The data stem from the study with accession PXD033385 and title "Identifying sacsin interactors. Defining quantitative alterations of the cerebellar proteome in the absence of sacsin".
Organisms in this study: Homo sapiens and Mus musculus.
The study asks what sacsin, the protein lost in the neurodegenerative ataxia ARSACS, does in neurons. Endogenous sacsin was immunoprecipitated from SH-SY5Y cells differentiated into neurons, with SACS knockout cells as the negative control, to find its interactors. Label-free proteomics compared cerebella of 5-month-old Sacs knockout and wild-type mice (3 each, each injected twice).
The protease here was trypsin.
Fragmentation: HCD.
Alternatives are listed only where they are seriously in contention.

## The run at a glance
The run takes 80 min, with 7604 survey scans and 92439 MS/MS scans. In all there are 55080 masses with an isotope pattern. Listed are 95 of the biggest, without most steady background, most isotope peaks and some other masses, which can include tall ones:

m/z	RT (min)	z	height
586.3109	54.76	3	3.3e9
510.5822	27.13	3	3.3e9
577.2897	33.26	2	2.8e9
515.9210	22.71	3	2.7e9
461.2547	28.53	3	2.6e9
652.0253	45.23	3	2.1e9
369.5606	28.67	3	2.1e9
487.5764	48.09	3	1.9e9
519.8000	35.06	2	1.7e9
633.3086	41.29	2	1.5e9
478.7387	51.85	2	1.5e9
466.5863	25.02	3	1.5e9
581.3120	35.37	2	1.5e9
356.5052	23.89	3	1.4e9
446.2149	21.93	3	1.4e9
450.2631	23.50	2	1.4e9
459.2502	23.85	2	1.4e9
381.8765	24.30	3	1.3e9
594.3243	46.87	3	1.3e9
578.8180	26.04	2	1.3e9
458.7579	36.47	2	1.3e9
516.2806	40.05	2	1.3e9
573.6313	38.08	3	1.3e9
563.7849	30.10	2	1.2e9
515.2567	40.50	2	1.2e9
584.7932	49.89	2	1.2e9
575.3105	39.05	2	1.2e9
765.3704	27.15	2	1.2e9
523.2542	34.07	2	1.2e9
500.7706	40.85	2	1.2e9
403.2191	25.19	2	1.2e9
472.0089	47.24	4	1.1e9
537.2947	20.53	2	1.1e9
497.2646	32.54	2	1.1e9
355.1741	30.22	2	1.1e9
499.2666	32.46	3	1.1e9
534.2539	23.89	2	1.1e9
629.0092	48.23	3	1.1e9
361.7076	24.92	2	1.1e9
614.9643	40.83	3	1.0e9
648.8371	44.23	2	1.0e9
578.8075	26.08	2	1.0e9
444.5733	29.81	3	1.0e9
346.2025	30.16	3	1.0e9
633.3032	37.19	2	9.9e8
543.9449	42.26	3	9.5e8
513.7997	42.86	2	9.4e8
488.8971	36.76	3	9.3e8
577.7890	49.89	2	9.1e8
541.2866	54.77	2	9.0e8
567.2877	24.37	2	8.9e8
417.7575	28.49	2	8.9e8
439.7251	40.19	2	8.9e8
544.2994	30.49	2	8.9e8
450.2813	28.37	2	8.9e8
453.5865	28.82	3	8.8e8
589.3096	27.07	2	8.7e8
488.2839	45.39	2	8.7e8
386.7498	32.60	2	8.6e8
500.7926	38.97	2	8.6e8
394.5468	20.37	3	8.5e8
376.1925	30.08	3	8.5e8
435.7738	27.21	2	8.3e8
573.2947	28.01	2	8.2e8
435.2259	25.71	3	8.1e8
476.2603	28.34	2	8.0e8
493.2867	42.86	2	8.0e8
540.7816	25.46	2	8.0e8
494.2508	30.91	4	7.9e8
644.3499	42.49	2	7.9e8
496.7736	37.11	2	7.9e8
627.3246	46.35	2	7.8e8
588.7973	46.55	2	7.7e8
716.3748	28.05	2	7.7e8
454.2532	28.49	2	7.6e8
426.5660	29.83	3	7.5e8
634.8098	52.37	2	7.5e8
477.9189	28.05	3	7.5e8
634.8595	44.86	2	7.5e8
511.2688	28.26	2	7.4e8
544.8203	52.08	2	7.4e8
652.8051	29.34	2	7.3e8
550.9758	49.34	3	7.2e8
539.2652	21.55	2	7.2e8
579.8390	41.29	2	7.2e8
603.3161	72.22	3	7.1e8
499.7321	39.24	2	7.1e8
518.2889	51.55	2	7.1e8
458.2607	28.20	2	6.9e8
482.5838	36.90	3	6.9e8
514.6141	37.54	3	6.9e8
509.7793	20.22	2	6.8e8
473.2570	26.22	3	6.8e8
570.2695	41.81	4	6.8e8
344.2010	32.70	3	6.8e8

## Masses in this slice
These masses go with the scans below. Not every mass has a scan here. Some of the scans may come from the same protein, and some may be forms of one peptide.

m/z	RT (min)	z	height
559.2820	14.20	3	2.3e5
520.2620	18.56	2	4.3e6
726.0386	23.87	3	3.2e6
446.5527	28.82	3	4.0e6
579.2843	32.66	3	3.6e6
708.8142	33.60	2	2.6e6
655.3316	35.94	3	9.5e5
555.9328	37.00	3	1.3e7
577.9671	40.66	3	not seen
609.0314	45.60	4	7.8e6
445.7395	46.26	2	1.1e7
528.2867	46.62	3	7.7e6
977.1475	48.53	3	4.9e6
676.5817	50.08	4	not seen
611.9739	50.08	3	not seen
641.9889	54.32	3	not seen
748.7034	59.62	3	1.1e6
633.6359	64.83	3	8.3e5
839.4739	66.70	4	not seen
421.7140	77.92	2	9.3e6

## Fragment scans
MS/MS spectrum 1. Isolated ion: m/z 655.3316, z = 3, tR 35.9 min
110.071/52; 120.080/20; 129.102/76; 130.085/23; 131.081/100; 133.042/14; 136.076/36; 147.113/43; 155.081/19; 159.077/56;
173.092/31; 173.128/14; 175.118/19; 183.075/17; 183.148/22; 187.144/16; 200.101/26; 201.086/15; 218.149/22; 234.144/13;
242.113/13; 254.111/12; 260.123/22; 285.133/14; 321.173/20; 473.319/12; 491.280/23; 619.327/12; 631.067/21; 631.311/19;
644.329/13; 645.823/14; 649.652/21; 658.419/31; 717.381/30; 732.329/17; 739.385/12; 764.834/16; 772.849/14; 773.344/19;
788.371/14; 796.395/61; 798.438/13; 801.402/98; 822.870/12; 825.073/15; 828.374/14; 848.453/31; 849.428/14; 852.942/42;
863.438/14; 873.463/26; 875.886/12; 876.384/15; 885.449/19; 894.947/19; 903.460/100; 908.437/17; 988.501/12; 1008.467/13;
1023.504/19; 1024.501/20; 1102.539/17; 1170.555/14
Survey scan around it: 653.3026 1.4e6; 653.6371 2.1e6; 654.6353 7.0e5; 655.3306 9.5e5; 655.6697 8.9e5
Peaks accounted for:
147.113: y1
234.144: y2
321.173: y3
491.280: y5
848.453: y8
1008.467: y9
796.395: y14 2+
852.942: y15 2+
903.460: y16 2+
159.077: b2
260.123: b3
644.329: b6
129.102: y1-H2O
130.085: y1-NH3
894.947: y16-NH3 2+
242.113: b3-H2O
131.081: a2
649.652: precursor-NH3 3+
133.042: imm C(cam)
First choice: SATLDRIQAC(cam)TQQGLSSK - confident
Source protein: Protein furry homolog (Fry, E9Q8I9)

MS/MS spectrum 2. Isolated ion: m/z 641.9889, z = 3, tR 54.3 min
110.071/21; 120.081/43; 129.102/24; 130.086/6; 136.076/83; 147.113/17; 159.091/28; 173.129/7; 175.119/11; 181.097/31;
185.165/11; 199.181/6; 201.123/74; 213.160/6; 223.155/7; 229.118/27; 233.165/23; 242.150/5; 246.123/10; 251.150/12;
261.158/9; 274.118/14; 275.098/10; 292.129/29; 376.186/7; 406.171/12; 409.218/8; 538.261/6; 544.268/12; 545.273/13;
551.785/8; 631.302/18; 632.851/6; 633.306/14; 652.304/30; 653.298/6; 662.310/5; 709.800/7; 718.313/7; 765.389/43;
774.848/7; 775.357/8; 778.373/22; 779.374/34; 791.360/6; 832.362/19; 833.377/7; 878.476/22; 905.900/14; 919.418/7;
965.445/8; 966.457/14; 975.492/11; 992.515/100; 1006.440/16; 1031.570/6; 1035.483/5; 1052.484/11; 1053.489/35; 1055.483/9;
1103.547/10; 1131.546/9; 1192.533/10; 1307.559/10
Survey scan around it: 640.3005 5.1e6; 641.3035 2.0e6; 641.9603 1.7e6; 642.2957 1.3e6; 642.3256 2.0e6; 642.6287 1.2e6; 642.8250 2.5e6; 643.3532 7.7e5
Peaks accounted for:
147.113: y1
765.389: y7
878.476: y8
229.118: b2
129.102: y1-H2O
130.086: y1-NH3
1103.547: y10-NH3
551.785: y10-H2O 2+
201.123: a2
120.081: imm F
First choice: IDSKDSASELLGLDFGEK - tentative
Source protein: Ribosomal protein S6 kinase delta-1 (RPS6KC1, Q96S38, Homo sapiens), if the peptide is right
Probable co-eluting peptide: IFDLQDWSQEDERDK/3 at m/z 641.96, with b2 261.158, b3 376.186, y5 662.310, y7 919.418, y8 1006.440

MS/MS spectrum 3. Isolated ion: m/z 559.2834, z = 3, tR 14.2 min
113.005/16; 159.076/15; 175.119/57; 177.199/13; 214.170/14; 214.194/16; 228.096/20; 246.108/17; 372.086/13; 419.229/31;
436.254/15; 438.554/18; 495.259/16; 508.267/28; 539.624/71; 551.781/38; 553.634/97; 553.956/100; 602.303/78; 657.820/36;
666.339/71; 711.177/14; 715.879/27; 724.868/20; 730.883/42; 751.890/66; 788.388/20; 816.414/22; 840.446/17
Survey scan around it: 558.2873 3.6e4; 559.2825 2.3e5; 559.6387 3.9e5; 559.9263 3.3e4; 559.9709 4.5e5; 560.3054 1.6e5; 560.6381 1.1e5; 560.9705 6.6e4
Peaks accounted for:
175.119: y1
508.267: y10 2+
551.781: y11 2+
602.303: y12 2+
666.339: y13 2+
715.879: y14 2+
159.076: b2
246.108: b3
657.820: y13-NH3 2+
228.096: b3-H2O
First choice: TGSVQTSPSSTPGTGRR - fairly confident
Source protein: Regulating synaptic membrane exocytosis protein 2 (Rims2, Q9EQZ7)

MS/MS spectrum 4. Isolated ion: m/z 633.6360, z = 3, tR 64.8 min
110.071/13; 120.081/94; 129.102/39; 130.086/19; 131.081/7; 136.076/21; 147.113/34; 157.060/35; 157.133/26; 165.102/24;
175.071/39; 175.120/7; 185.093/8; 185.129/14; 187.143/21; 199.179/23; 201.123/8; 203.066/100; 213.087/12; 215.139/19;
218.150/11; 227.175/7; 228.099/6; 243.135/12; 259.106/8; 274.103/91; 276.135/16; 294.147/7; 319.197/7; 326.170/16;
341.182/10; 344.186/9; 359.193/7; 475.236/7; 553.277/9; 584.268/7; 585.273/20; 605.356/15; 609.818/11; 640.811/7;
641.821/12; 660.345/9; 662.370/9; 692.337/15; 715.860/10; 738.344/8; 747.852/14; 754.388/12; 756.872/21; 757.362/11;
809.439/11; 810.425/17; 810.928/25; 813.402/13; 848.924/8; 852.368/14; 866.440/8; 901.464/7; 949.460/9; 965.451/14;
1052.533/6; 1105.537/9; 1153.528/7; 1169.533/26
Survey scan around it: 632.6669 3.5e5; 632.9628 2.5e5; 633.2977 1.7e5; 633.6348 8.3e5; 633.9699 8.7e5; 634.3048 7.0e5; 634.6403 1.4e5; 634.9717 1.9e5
Peaks accounted for:
147.113: y1
294.147: y2
585.273: y4
852.368: y6
965.451: y7
1169.533: y9
641.821: y10 2+
692.337: y11 2+
756.872: y12 2+
813.402: y13 2+
848.924: y14 2+
203.066: b2
274.103: b3
129.102: y1-H2O
130.086: y1-NH3
276.135: y2-H2O
1105.537: y9-CH4SO
609.818: y10-CH4SO 2+
660.345: y11-CH4SO 2+
747.852: y12-H2O 2+
175.071: a2
157.133: internal-AL-CO
185.129: internal-AL
187.143: internal-TL-CO
215.139: internal-TL
243.135: internal-LE
110.071: imm H
120.081: imm F
136.076: imm Y
First choice: SDALETLGFLNH(ox)YQM(ox)K - leaning
Source protein: Heterogeneous nuclear ribonucleoprotein L (Hnrnpl, Q8R081), if the peptide is right

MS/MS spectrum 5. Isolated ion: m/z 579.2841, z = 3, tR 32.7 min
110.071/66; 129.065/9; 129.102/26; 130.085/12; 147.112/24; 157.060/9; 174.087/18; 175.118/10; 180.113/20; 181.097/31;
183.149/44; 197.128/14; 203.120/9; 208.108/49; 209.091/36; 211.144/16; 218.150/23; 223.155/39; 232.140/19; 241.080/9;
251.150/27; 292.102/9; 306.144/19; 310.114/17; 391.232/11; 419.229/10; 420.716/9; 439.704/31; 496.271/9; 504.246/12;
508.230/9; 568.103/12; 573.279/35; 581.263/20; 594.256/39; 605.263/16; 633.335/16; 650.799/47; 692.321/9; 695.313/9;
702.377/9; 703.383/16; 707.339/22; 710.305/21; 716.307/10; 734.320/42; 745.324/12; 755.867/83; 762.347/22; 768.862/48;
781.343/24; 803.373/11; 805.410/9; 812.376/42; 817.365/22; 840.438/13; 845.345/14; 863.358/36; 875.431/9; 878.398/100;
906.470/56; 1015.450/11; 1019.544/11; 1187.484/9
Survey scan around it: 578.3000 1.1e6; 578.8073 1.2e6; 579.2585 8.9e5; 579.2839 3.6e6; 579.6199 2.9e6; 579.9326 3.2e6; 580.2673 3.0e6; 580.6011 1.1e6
Peaks accounted for:
175.118: y1
232.140: y2
181.097: y3 2+
581.263: y5
710.305: y6
781.343: y7
878.398: y8
439.704: y8 2+
1015.450: y9
508.230: y9 2+
594.256: y11 2+
650.799: y12 2+
707.339: y13 2+
755.867: y14 2+
504.246: y14 3+
208.108: b2-H2O
209.091: b2-NH3
306.144: b3-NH3
419.229: b4-NH3
703.383: b7-H2O
840.438: b8-H2O
420.716: b8-H2O 2+
573.279: precursor-H2O 3+
183.149: internal-PL-CO
211.144: internal-PL
310.114: internal-GDH
633.335: internal-PLLGDH
110.071: imm H
First choice: QPPLLGDHPAEYGEGR - confident
Source protein: a variant or close relative of Heterogeneous nuclear ribonucleoprotein L (Hnrnpl, Q8R081)
Probable co-eluting peptide: NSFREQLEEEEEAK/3 at m/z 579.94, with y1 147.112, y2 218.150, y6 734.320, b6 762.347, y7 863.358, b7 875.431

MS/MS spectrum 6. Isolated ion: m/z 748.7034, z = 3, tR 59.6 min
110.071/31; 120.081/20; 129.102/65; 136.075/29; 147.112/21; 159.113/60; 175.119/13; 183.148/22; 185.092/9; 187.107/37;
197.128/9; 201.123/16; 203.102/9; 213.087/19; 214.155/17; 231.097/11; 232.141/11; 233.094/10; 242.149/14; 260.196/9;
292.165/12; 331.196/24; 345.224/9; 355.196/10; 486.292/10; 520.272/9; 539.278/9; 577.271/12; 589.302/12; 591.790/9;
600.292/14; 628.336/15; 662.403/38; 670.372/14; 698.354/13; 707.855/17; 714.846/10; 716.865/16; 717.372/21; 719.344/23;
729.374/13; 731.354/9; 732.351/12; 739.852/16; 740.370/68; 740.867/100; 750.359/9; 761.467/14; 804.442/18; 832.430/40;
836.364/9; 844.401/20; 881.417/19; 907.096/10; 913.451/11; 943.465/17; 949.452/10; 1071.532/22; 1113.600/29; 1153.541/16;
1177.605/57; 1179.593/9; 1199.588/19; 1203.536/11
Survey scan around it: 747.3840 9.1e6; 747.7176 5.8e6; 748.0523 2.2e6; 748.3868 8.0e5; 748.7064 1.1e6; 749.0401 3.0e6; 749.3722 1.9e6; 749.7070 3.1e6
Peaks accounted for:
175.119: y1
232.141: y2
345.224: y3
662.403: y6
761.467: y7
1177.605: y11
589.302: y11 2+
913.451: y16 2+
187.107: b2
1113.600: y11-CH4SO
159.113: a2
520.272: internal-EYKV
120.081: imm F
136.075: imm Y
First choice: SVMTEEYKVPDGM(ox)VGFIIGR - fairly confident
Source protein: Far upstream element-binding protein 1 (Fubp1, Q91WJ8)

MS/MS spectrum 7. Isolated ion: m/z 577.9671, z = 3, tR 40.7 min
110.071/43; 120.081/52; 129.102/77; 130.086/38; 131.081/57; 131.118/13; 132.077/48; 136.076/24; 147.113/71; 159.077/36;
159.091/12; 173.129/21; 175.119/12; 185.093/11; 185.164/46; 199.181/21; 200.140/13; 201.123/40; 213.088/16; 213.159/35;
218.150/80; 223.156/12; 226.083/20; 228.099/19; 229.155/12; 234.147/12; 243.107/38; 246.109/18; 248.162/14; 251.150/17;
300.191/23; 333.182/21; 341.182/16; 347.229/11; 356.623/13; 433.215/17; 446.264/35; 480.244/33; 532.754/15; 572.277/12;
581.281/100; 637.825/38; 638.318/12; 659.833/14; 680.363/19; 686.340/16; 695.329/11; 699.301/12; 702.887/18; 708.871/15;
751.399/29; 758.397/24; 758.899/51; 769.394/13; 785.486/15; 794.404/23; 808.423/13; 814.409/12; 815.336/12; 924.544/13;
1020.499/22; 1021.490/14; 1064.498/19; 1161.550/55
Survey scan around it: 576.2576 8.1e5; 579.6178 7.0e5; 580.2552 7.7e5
Peaks accounted for:
147.113: y1
234.147: y2
347.229: y3
686.340: y6
814.409: y7
1064.498: y9
532.754: y9 2+
1161.550: y10
581.281: y10 2+
637.825: y11 2+
159.077: b2
246.109: b3
129.102: y1-H2O
130.086: y1-NH3
572.277: y10-H2O 2+
228.099: b3-H2O
341.182: b4-H2O
131.081: a2
300.191: internal-SLV
110.071: imm H
136.076: imm Y
First choice: SASLVLPSYQHSDLSK - confident
Source protein: Protein furry homolog (Fry, E9Q8I9)

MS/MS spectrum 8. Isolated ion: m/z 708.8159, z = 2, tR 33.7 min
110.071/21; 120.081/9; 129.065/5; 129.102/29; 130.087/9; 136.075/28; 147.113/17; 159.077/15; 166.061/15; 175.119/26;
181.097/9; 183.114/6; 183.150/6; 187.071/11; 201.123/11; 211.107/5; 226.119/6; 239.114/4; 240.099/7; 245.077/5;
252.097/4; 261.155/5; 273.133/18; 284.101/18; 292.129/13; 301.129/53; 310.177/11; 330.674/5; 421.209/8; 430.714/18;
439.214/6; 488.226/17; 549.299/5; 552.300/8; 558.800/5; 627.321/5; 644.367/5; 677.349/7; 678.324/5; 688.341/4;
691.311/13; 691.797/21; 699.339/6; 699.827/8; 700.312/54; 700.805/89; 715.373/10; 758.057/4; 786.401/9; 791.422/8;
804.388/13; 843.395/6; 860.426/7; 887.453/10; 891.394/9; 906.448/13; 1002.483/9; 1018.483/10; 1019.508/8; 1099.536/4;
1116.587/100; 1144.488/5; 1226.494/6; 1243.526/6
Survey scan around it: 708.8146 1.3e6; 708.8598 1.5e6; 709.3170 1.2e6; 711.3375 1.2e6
Peaks accounted for:
147.113: y1
310.177: y2
439.214: y3
552.300: y4
715.373: y5
786.401: y6
887.453: y7
1002.483: y8
187.071: b2
129.102: y1-H2O
130.087: y1-NH3
421.209: y3-H2O
159.077: a2
700.312: precursor-NH3 2+
136.075: imm Y
First choice: DANNDTAYIEYK - confident
Source protein: Disco interacting protein 2 homolog C (Dip2c, E9PWR4)

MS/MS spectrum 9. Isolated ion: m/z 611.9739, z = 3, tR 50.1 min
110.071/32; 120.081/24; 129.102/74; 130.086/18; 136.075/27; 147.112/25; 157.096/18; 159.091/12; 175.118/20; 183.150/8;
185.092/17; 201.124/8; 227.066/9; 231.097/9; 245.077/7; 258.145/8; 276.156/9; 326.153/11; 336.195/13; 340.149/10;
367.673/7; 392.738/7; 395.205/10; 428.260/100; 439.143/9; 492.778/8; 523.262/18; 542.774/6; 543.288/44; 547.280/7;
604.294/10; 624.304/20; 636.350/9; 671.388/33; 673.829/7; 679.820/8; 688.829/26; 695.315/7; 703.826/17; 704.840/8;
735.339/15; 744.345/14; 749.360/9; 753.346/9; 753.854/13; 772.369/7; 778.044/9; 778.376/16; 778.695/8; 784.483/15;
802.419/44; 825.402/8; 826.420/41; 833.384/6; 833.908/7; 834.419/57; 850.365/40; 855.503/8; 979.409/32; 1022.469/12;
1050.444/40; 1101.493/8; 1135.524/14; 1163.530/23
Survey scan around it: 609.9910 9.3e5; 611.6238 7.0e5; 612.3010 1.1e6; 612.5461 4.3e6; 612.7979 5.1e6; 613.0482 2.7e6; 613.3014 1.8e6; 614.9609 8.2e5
Peaks accounted for:
175.118: y1
428.260: y4
543.288: y5
671.388: y6
336.195: y6 2+
392.738: y7 2+
855.503: y8
492.778: y9 2+
547.280: b4
604.294: b5
735.339: b6
850.365: b7
979.409: b8
1050.444: b9
1163.530: b10
703.826: b12 2+
695.315: b12-NH3 2+
129.102: internal-VG-CO
157.096: internal-VG
227.066: internal-DE-H2O
245.077: internal-DE
120.081: imm F
159.091: imm W
First choice: RWGFGMDEALKDPVGR - confident
Source protein: Regulator of G-protein signaling 7 (Rgs7, O54829)

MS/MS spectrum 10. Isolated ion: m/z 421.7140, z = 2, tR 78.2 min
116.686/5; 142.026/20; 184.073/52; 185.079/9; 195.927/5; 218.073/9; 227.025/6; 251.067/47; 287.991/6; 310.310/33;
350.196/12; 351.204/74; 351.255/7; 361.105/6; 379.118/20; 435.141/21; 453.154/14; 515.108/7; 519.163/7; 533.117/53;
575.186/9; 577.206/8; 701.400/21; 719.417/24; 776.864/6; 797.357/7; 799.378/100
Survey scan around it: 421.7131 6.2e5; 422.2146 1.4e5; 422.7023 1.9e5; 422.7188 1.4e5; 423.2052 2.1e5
Peaks accounted for: -
First choice: no peptide assigned

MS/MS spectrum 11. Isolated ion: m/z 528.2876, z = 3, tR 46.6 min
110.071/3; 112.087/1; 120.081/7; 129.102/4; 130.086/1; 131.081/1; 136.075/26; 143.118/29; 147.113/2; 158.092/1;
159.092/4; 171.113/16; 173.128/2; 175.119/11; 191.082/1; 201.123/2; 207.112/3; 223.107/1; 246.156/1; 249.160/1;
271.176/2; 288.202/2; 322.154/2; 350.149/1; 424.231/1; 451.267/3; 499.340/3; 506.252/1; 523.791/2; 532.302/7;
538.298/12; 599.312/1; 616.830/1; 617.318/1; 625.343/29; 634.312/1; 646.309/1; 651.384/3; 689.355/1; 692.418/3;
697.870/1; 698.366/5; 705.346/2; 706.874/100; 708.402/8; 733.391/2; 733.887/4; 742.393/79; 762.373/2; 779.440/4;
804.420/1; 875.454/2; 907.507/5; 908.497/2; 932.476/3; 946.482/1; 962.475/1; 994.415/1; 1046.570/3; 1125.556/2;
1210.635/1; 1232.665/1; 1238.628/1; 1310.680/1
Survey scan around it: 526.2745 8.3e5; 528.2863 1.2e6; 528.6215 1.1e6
Peaks accounted for:
175.119: y1
288.202: y2
451.267: y3
538.298: y4
651.384: y5
708.402: y6
779.440: y7
907.507: y8
532.302: y9 2+
625.343: y10 2+
706.874: y11 2+
742.393: y12 2+
171.113: b2
804.420: b6
875.454: b7
932.476: b8
158.092: y1-NH3
271.176: y2-NH3
1046.570: y9-NH3
523.791: y9-NH3 2+
616.830: y10-NH3 2+
697.870: y11-H2O 2+
698.366: y11-NH3 2+
733.391: y12-H2O 2+
733.887: y12-NH3 2+
143.118: a2
173.128: internal-LS-CO
201.123: internal-LS
322.154: internal-YW-CO
350.149: internal-YW
506.252: internal-YWR
634.312: internal-YWRQ
112.087: imm R-NH3
136.075: imm Y
159.092: imm W
First choice: VAYWRQAGLSYIR - confident
Source protein: ATP synthase F(1) complex subunit epsilon, mitochondrial (Atp5f1e, P56382) (or a close relative)

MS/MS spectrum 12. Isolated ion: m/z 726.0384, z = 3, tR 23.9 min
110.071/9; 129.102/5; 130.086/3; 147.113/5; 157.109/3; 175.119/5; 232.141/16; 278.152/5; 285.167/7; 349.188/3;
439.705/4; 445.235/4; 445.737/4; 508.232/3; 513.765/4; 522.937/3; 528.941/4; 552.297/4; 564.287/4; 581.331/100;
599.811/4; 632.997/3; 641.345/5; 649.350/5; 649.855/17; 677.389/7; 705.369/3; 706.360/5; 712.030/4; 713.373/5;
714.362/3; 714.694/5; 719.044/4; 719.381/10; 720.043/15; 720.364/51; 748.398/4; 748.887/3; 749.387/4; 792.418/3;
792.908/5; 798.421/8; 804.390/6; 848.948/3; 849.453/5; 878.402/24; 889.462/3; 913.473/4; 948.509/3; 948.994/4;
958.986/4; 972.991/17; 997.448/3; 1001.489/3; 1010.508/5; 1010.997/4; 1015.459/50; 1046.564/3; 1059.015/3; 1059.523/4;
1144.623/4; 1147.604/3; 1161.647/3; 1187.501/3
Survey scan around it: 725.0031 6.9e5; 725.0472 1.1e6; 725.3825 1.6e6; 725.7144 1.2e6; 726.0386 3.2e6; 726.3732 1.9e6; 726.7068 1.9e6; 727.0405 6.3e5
Relative to scan 5, this peptide measures about 440.26 Da heavier. The peaks in common include scan 5's y1, y2, y8, y8 2+, y9 and y9 2+.
Peaks accounted for:
175.119: y1
232.141: y2
878.402: y8
439.705: y8 2+
1015.459: y9
508.232: y9 2+
1187.501: y11
804.390: y15 2+
1010.508: y18 2+
285.167: b2
1161.647: b10
581.331: b10 2+
649.855: b11 2+
798.421: b14 2+
972.991: b17 2+
1001.489: b18 2+
157.109: y1-H2O
997.448: y9-H2O
552.297: b4-NH3
649.350: b5-NH3
1144.623: b10-NH3
641.345: b11-NH3 2+
720.043: precursor-H2O 3+
720.364: precursor-NH3 3+
110.071: imm H
First choice: RQRQPPLLGDHPAEYGEGR - confident
Source protein: a variant or close relative of Heterogeneous nuclear ribonucleoprotein L (Hnrnpl, Q8R081)

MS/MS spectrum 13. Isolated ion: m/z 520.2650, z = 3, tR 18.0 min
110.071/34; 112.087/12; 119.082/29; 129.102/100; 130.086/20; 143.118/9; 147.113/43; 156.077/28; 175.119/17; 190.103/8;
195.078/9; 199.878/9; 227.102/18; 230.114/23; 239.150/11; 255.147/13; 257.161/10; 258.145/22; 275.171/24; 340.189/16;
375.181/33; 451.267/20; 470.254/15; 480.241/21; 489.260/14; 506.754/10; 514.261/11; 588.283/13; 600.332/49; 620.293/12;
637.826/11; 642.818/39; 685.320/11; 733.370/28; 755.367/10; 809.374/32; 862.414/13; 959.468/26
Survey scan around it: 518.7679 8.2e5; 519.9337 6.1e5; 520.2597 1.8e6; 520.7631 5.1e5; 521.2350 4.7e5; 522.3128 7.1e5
Peaks accounted for:
147.113: y1
275.171: y2
620.293: y5
733.370: y6
862.414: y7
959.468: y8
480.241: y8 2+
375.181: b3
600.332: b5
470.254: b8 2+
642.818: b11 2+
129.102: y1-H2O
130.086: y1-NH3
257.161: y2-H2O
258.145: y2-NH3
340.189: b6-H2O 2+
514.261: precursor-H2O 3+
227.102: internal-PE
112.087: imm R-NH3
First choice: RMSPKPELTEDQK - confident
Source protein: Centrin-2 (Cetn2, Q9R1K9)

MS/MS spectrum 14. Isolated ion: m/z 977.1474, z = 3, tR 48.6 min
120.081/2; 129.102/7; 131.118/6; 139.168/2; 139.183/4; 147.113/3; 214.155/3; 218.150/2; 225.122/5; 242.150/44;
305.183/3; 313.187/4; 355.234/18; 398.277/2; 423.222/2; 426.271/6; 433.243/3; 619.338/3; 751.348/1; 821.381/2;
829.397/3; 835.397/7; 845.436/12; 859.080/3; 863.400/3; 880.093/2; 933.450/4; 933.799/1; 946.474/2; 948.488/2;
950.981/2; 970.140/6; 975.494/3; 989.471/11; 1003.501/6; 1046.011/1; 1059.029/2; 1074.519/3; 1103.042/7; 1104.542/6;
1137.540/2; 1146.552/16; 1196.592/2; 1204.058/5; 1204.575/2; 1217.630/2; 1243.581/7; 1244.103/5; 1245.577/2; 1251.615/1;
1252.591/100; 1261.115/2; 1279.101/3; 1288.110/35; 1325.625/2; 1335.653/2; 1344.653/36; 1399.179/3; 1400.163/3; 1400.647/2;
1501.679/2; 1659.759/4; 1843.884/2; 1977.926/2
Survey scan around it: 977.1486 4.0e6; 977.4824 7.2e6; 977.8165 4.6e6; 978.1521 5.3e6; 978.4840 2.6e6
Peaks accounted for:
147.113: y1
218.150: y2
305.183: y3
433.243: y4
619.338: y6
845.436: y8
423.222: y8 2+
946.474: y9
1003.501: y10
1104.542: y11
1217.630: y12
1977.926: y18
989.471: y18 2+
1046.011: y19 2+
1074.519: y20 2+
1103.042: y21 2+
1146.552: y22 2+
1204.058: y23 2+
1252.591: y24 2+
1288.110: y25 2+
859.080: y25 3+
1344.653: y26 2+
242.150: b2
355.234: b3
426.271: b4
129.102: y1-H2O
1137.540: y22-H2O 2+
1243.581: y24-H2O 2+
1279.101: y25-H2O 2+
1335.653: y26-H2O 2+
1400.163: y27-NH3 2+
225.122: b2-NH3
214.155: a2
398.277: a4
313.187: internal-QIA
First choice: IQIAPDSGGLPERSC(cam)MLTGTPESVQSAK - confident
Source protein: Far upstream element-binding protein 1 (Fubp1, Q91WJ8)

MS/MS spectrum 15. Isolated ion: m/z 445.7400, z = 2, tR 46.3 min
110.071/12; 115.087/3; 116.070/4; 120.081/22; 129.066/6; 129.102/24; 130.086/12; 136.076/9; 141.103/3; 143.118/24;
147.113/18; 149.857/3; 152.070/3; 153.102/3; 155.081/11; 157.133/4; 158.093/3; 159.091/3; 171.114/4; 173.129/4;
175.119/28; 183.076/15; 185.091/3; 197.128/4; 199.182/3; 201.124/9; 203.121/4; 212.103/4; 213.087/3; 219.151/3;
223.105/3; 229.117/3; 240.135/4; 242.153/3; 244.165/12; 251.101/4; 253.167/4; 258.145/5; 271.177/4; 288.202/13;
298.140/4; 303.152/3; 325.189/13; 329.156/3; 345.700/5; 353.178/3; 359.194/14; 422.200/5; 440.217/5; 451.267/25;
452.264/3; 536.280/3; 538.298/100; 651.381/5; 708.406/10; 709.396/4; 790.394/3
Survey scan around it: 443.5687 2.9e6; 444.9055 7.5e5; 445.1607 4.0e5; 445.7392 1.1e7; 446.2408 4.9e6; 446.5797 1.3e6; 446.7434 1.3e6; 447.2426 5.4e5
Relative to scan 11, the neutral mass is about 692.38 Da lighter. The peaks in common include that scan's y1, y2, y3, y4, y5 and y6. Shifted by that mass: scan 11's b7 to 183.076 (b2 here).
Peaks accounted for:
175.119: y1
288.202: y2
451.267: y3
538.298: y4
651.381: y5
708.406: y6
183.076: b2
353.178: b4
440.217: b5
158.093: y1-NH3
271.177: y2-NH3
345.700: y6-H2O 2+
422.200: b5-H2O
155.081: a2
212.103: a3
325.189: a4
129.066: internal-AG
143.118: internal-GL-CO
171.114: internal-GL
173.129: internal-LS-CO
201.124: internal-LS
223.105: internal-SY-CO
240.135: internal-GLS-H2O
251.101: internal-SY
258.145: internal-GLS
136.076: imm Y
First choice: (pyro)-QAGLSYIR - confident
Source protein: ATP synthase F(1) complex subunit epsilon, mitochondrial (Atp5f1e, P56382) (or a close relative)

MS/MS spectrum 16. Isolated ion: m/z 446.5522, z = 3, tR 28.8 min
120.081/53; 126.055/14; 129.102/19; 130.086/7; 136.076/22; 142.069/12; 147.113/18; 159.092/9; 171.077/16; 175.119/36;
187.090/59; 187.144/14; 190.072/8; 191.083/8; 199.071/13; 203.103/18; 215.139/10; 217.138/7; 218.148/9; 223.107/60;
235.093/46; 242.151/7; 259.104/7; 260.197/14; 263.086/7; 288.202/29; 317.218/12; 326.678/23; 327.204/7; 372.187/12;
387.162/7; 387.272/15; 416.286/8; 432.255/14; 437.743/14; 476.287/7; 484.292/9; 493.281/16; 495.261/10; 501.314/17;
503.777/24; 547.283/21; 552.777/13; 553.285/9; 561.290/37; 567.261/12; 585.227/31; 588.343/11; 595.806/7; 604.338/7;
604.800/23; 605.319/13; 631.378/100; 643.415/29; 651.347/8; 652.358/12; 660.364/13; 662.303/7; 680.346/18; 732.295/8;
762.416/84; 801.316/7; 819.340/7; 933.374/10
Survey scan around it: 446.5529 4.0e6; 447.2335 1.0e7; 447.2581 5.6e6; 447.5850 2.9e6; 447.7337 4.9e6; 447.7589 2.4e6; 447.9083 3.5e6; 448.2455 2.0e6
Peaks accounted for:
175.119: y1
288.202: y2
387.272: y3
501.314: y4
588.343: y5
503.777: y8 2+
561.290: y9 2+
604.800: y10 2+
484.292: y4-NH3
437.743: y7-NH3 2+
495.261: y8-NH3 2+
552.777: y9-NH3 2+
595.806: y10-H2O 2+
199.071: b2-H2O
585.227: b5-H2O
732.295: b6-H2O
819.340: b7-H2O
933.374: b8-H2O
327.204: internal-NVI
387.162: internal-DDR
120.081: imm F
First choice: ESDDRFSNVIR - confident
Source protein: Protein furry homolog (Fry, E9Q8I9)

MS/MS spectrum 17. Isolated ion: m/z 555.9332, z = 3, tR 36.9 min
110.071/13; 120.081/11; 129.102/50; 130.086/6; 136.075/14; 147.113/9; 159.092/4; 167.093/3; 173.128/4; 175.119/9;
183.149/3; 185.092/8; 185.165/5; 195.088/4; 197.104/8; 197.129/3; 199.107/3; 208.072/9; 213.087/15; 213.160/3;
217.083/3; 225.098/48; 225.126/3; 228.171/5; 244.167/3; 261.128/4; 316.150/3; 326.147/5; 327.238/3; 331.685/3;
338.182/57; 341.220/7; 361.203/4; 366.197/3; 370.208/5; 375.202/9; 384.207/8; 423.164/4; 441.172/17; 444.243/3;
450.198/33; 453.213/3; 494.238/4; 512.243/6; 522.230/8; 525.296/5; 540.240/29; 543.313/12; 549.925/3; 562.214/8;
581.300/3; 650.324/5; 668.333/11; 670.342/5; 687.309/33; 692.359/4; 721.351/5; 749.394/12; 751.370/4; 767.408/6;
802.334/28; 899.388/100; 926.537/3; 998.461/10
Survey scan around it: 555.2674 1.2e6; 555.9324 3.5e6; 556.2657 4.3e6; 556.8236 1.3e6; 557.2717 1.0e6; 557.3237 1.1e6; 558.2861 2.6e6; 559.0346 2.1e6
Peaks accounted for:
175.119: y1
338.182: y2
453.213: y3
687.309: y5
802.334: y6
899.388: y7
450.198: y7 2+
998.461: y8
721.351: y12 2+
225.098: b2
326.147: b3
441.172: b4
540.240: b5
668.333: b6
767.408: b7
384.207: b7 2+
423.164: b4-H2O
522.230: b5-H2O
650.324: b6-H2O
749.394: b7-H2O
375.202: b7-H2O 2+
197.104: a2
512.243: a5
549.925: precursor-H2O 3+
185.092: internal-PD-CO
197.129: internal-VP
213.087: internal-PD
217.083: internal-TD
228.171: internal-VK
316.150: internal-TDV
327.238: internal-VKV
444.243: internal-TDVK
562.214: internal-PDFSD
110.071: imm H
120.081: imm F
136.075: imm Y
First choice: SHTDVKVPDFSDYR - confident
Source protein: Cytochrome b-c1 complex subunit Rieske, mitochondrial (Uqcrfs1, Q9CR68)

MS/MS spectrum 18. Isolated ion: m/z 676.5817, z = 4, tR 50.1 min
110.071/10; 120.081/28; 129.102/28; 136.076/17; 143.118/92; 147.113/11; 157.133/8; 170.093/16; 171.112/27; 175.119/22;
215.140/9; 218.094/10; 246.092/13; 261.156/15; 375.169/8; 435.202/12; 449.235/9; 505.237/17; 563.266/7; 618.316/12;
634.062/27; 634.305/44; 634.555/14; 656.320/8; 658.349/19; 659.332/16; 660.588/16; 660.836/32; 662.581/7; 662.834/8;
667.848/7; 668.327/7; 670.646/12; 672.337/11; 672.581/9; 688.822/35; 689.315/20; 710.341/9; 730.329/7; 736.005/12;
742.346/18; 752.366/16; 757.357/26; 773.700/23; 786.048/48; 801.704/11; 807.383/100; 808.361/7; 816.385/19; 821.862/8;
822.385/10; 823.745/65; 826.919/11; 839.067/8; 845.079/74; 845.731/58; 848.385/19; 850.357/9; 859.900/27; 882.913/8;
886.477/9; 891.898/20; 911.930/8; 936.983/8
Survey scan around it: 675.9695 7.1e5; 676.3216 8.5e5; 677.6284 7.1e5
Peaks accounted for:
175.119: y1
435.202: y3
850.357: y6
688.822: y11 2+
757.357: y12 2+
505.237: y12 3+
821.862: y13 2+
736.005: y17 3+
773.700: y18 3+
807.383: y19 3+
845.079: y20 3+
634.062: y20 4+
171.112: b2
143.118: a2
660.588: precursor-CH4SO 4+
672.337: precursor-NH3 4+
110.071: imm H
136.076: imm Y
660.836: precursor-CH4SO 4+ 13C
First choice: GLLTIRYPM(ox)EHGVVRDWNDMER - fairly confident
Source protein: Beta-centractin (Actr1b, Q8R5C5)

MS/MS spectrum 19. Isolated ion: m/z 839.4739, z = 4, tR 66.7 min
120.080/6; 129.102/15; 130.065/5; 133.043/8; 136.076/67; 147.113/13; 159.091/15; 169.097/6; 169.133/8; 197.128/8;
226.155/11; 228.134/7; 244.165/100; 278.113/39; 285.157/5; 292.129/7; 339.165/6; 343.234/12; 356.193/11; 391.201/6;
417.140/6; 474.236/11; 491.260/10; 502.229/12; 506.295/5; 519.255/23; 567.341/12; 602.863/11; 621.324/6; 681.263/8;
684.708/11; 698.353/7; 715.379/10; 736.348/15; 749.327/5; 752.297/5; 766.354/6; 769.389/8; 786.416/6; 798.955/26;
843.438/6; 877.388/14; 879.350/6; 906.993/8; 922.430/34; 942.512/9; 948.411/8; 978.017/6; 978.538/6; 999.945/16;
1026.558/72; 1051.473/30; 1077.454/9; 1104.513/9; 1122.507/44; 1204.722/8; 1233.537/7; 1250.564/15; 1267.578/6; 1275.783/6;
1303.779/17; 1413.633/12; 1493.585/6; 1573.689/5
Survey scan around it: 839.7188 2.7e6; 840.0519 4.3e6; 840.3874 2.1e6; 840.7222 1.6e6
Peaks accounted for:
798.955: y13 2+
906.993: y15 2+
942.512: y16 2+
1026.558: y18 2+
684.708: y18 3+
228.134: b3
285.157: b4
356.193: b5
567.341: b12 2+
1204.722: b13
602.863: b13 2+
1303.779: b14
129.102: a2
1275.783: a14
120.080: imm F
133.043: imm C(cam)
First choice: GVAGALRPLLQGAVPAASEPPVLDVKRPFLC(cam)R - fairly confident
Source protein: Cytochrome b-c1 complex subunit Rieske, mitochondrial (Uqcrfs1, Q9CR68)

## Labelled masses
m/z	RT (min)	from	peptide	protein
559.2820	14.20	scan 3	TGSVQTSPSSTPGTGRR	Rims2
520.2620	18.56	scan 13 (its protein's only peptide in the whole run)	RMSPKPELTEDQK	Cetn2 (rests on one peptide)
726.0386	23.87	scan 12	RQRQPPLLGDHPAEYGEGR	a variant or close relative of Hnrnpl
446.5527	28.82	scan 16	ESDDRFSNVIR	Fry
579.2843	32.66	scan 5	QPPLLGDHPAEYGEGR	a variant or close relative of Hnrnpl
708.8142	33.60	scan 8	DANNDTAYIEYK	Dip2c
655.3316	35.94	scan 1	SATLDRIQAC(cam)TQQGLSSK	Fry
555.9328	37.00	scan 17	SHTDVKVPDFSDYR	Uqcrfs1
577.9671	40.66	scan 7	SASLVLPSYQHSDLSK	Fry
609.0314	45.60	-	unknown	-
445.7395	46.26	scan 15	(pyro)-QAGLSYIR	Atp5f1e (or a close relative)
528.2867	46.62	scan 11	VAYWRQAGLSYIR	Atp5f1e (or a close relative)
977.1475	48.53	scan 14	IQIAPDSGGLPERSC(cam)MLTGTPESVQSAK	Fubp1
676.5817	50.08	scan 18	GLLTIRYPM(ox)EHGVVRDWNDMER	Actr1b
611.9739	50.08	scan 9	RWGFGMDEALKDPVGR	Rgs7
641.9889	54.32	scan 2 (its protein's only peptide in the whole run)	IDSKDSASELLGLDFGEK (uncertain)	RPS6KC1, if the peptide is right (rests on one peptide)
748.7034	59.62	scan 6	SVMTEEYKVPDGM(ox)VGFIIGR	Fubp1
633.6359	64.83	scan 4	SDALETLGFLNH(ox)YQM(ox)K (uncertain)	Hnrnpl, if the peptide is right
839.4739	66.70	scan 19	GVAGALRPLLQGAVPAASEPPVLDVKRPFLC(cam)R	Uqcrfs1
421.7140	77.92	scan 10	unknown	-

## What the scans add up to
- Scans 1, 7 and 16: 3 peptides of Protein furry homolog (Fry, E9Q8I9). These scans cover residues 1557-1567, 2008-2025 and 2302-2317 of its 3020 residues.
- Scans 5 and 12: 2 peptides of Heterogeneous nuclear ribonucleoprotein L (Hnrnpl, Q8R081) or of its close relatives. Scan 4 may belong here too.
- Scans 6 and 14: 2 peptides of Far upstream element-binding protein 1 (Fubp1, Q91WJ8). These scans cover residues 95-114 and 130-157 of its 651 residues.
- Scans 11 and 15: 2 peptides of ATP synthase F(1) complex subunit epsilon, mitochondrial (Atp5f1e, P56382). These scans cover residues 2-14 of its 52 residues. Each could also come from a close relative.
- Scans 17 and 19: 2 peptides of Cytochrome b-c1 complex subunit Rieske, mitochondrial (Uqcrfs1, Q9CR68). These scans cover residues 21-52 and 79-92 of its 274 residues.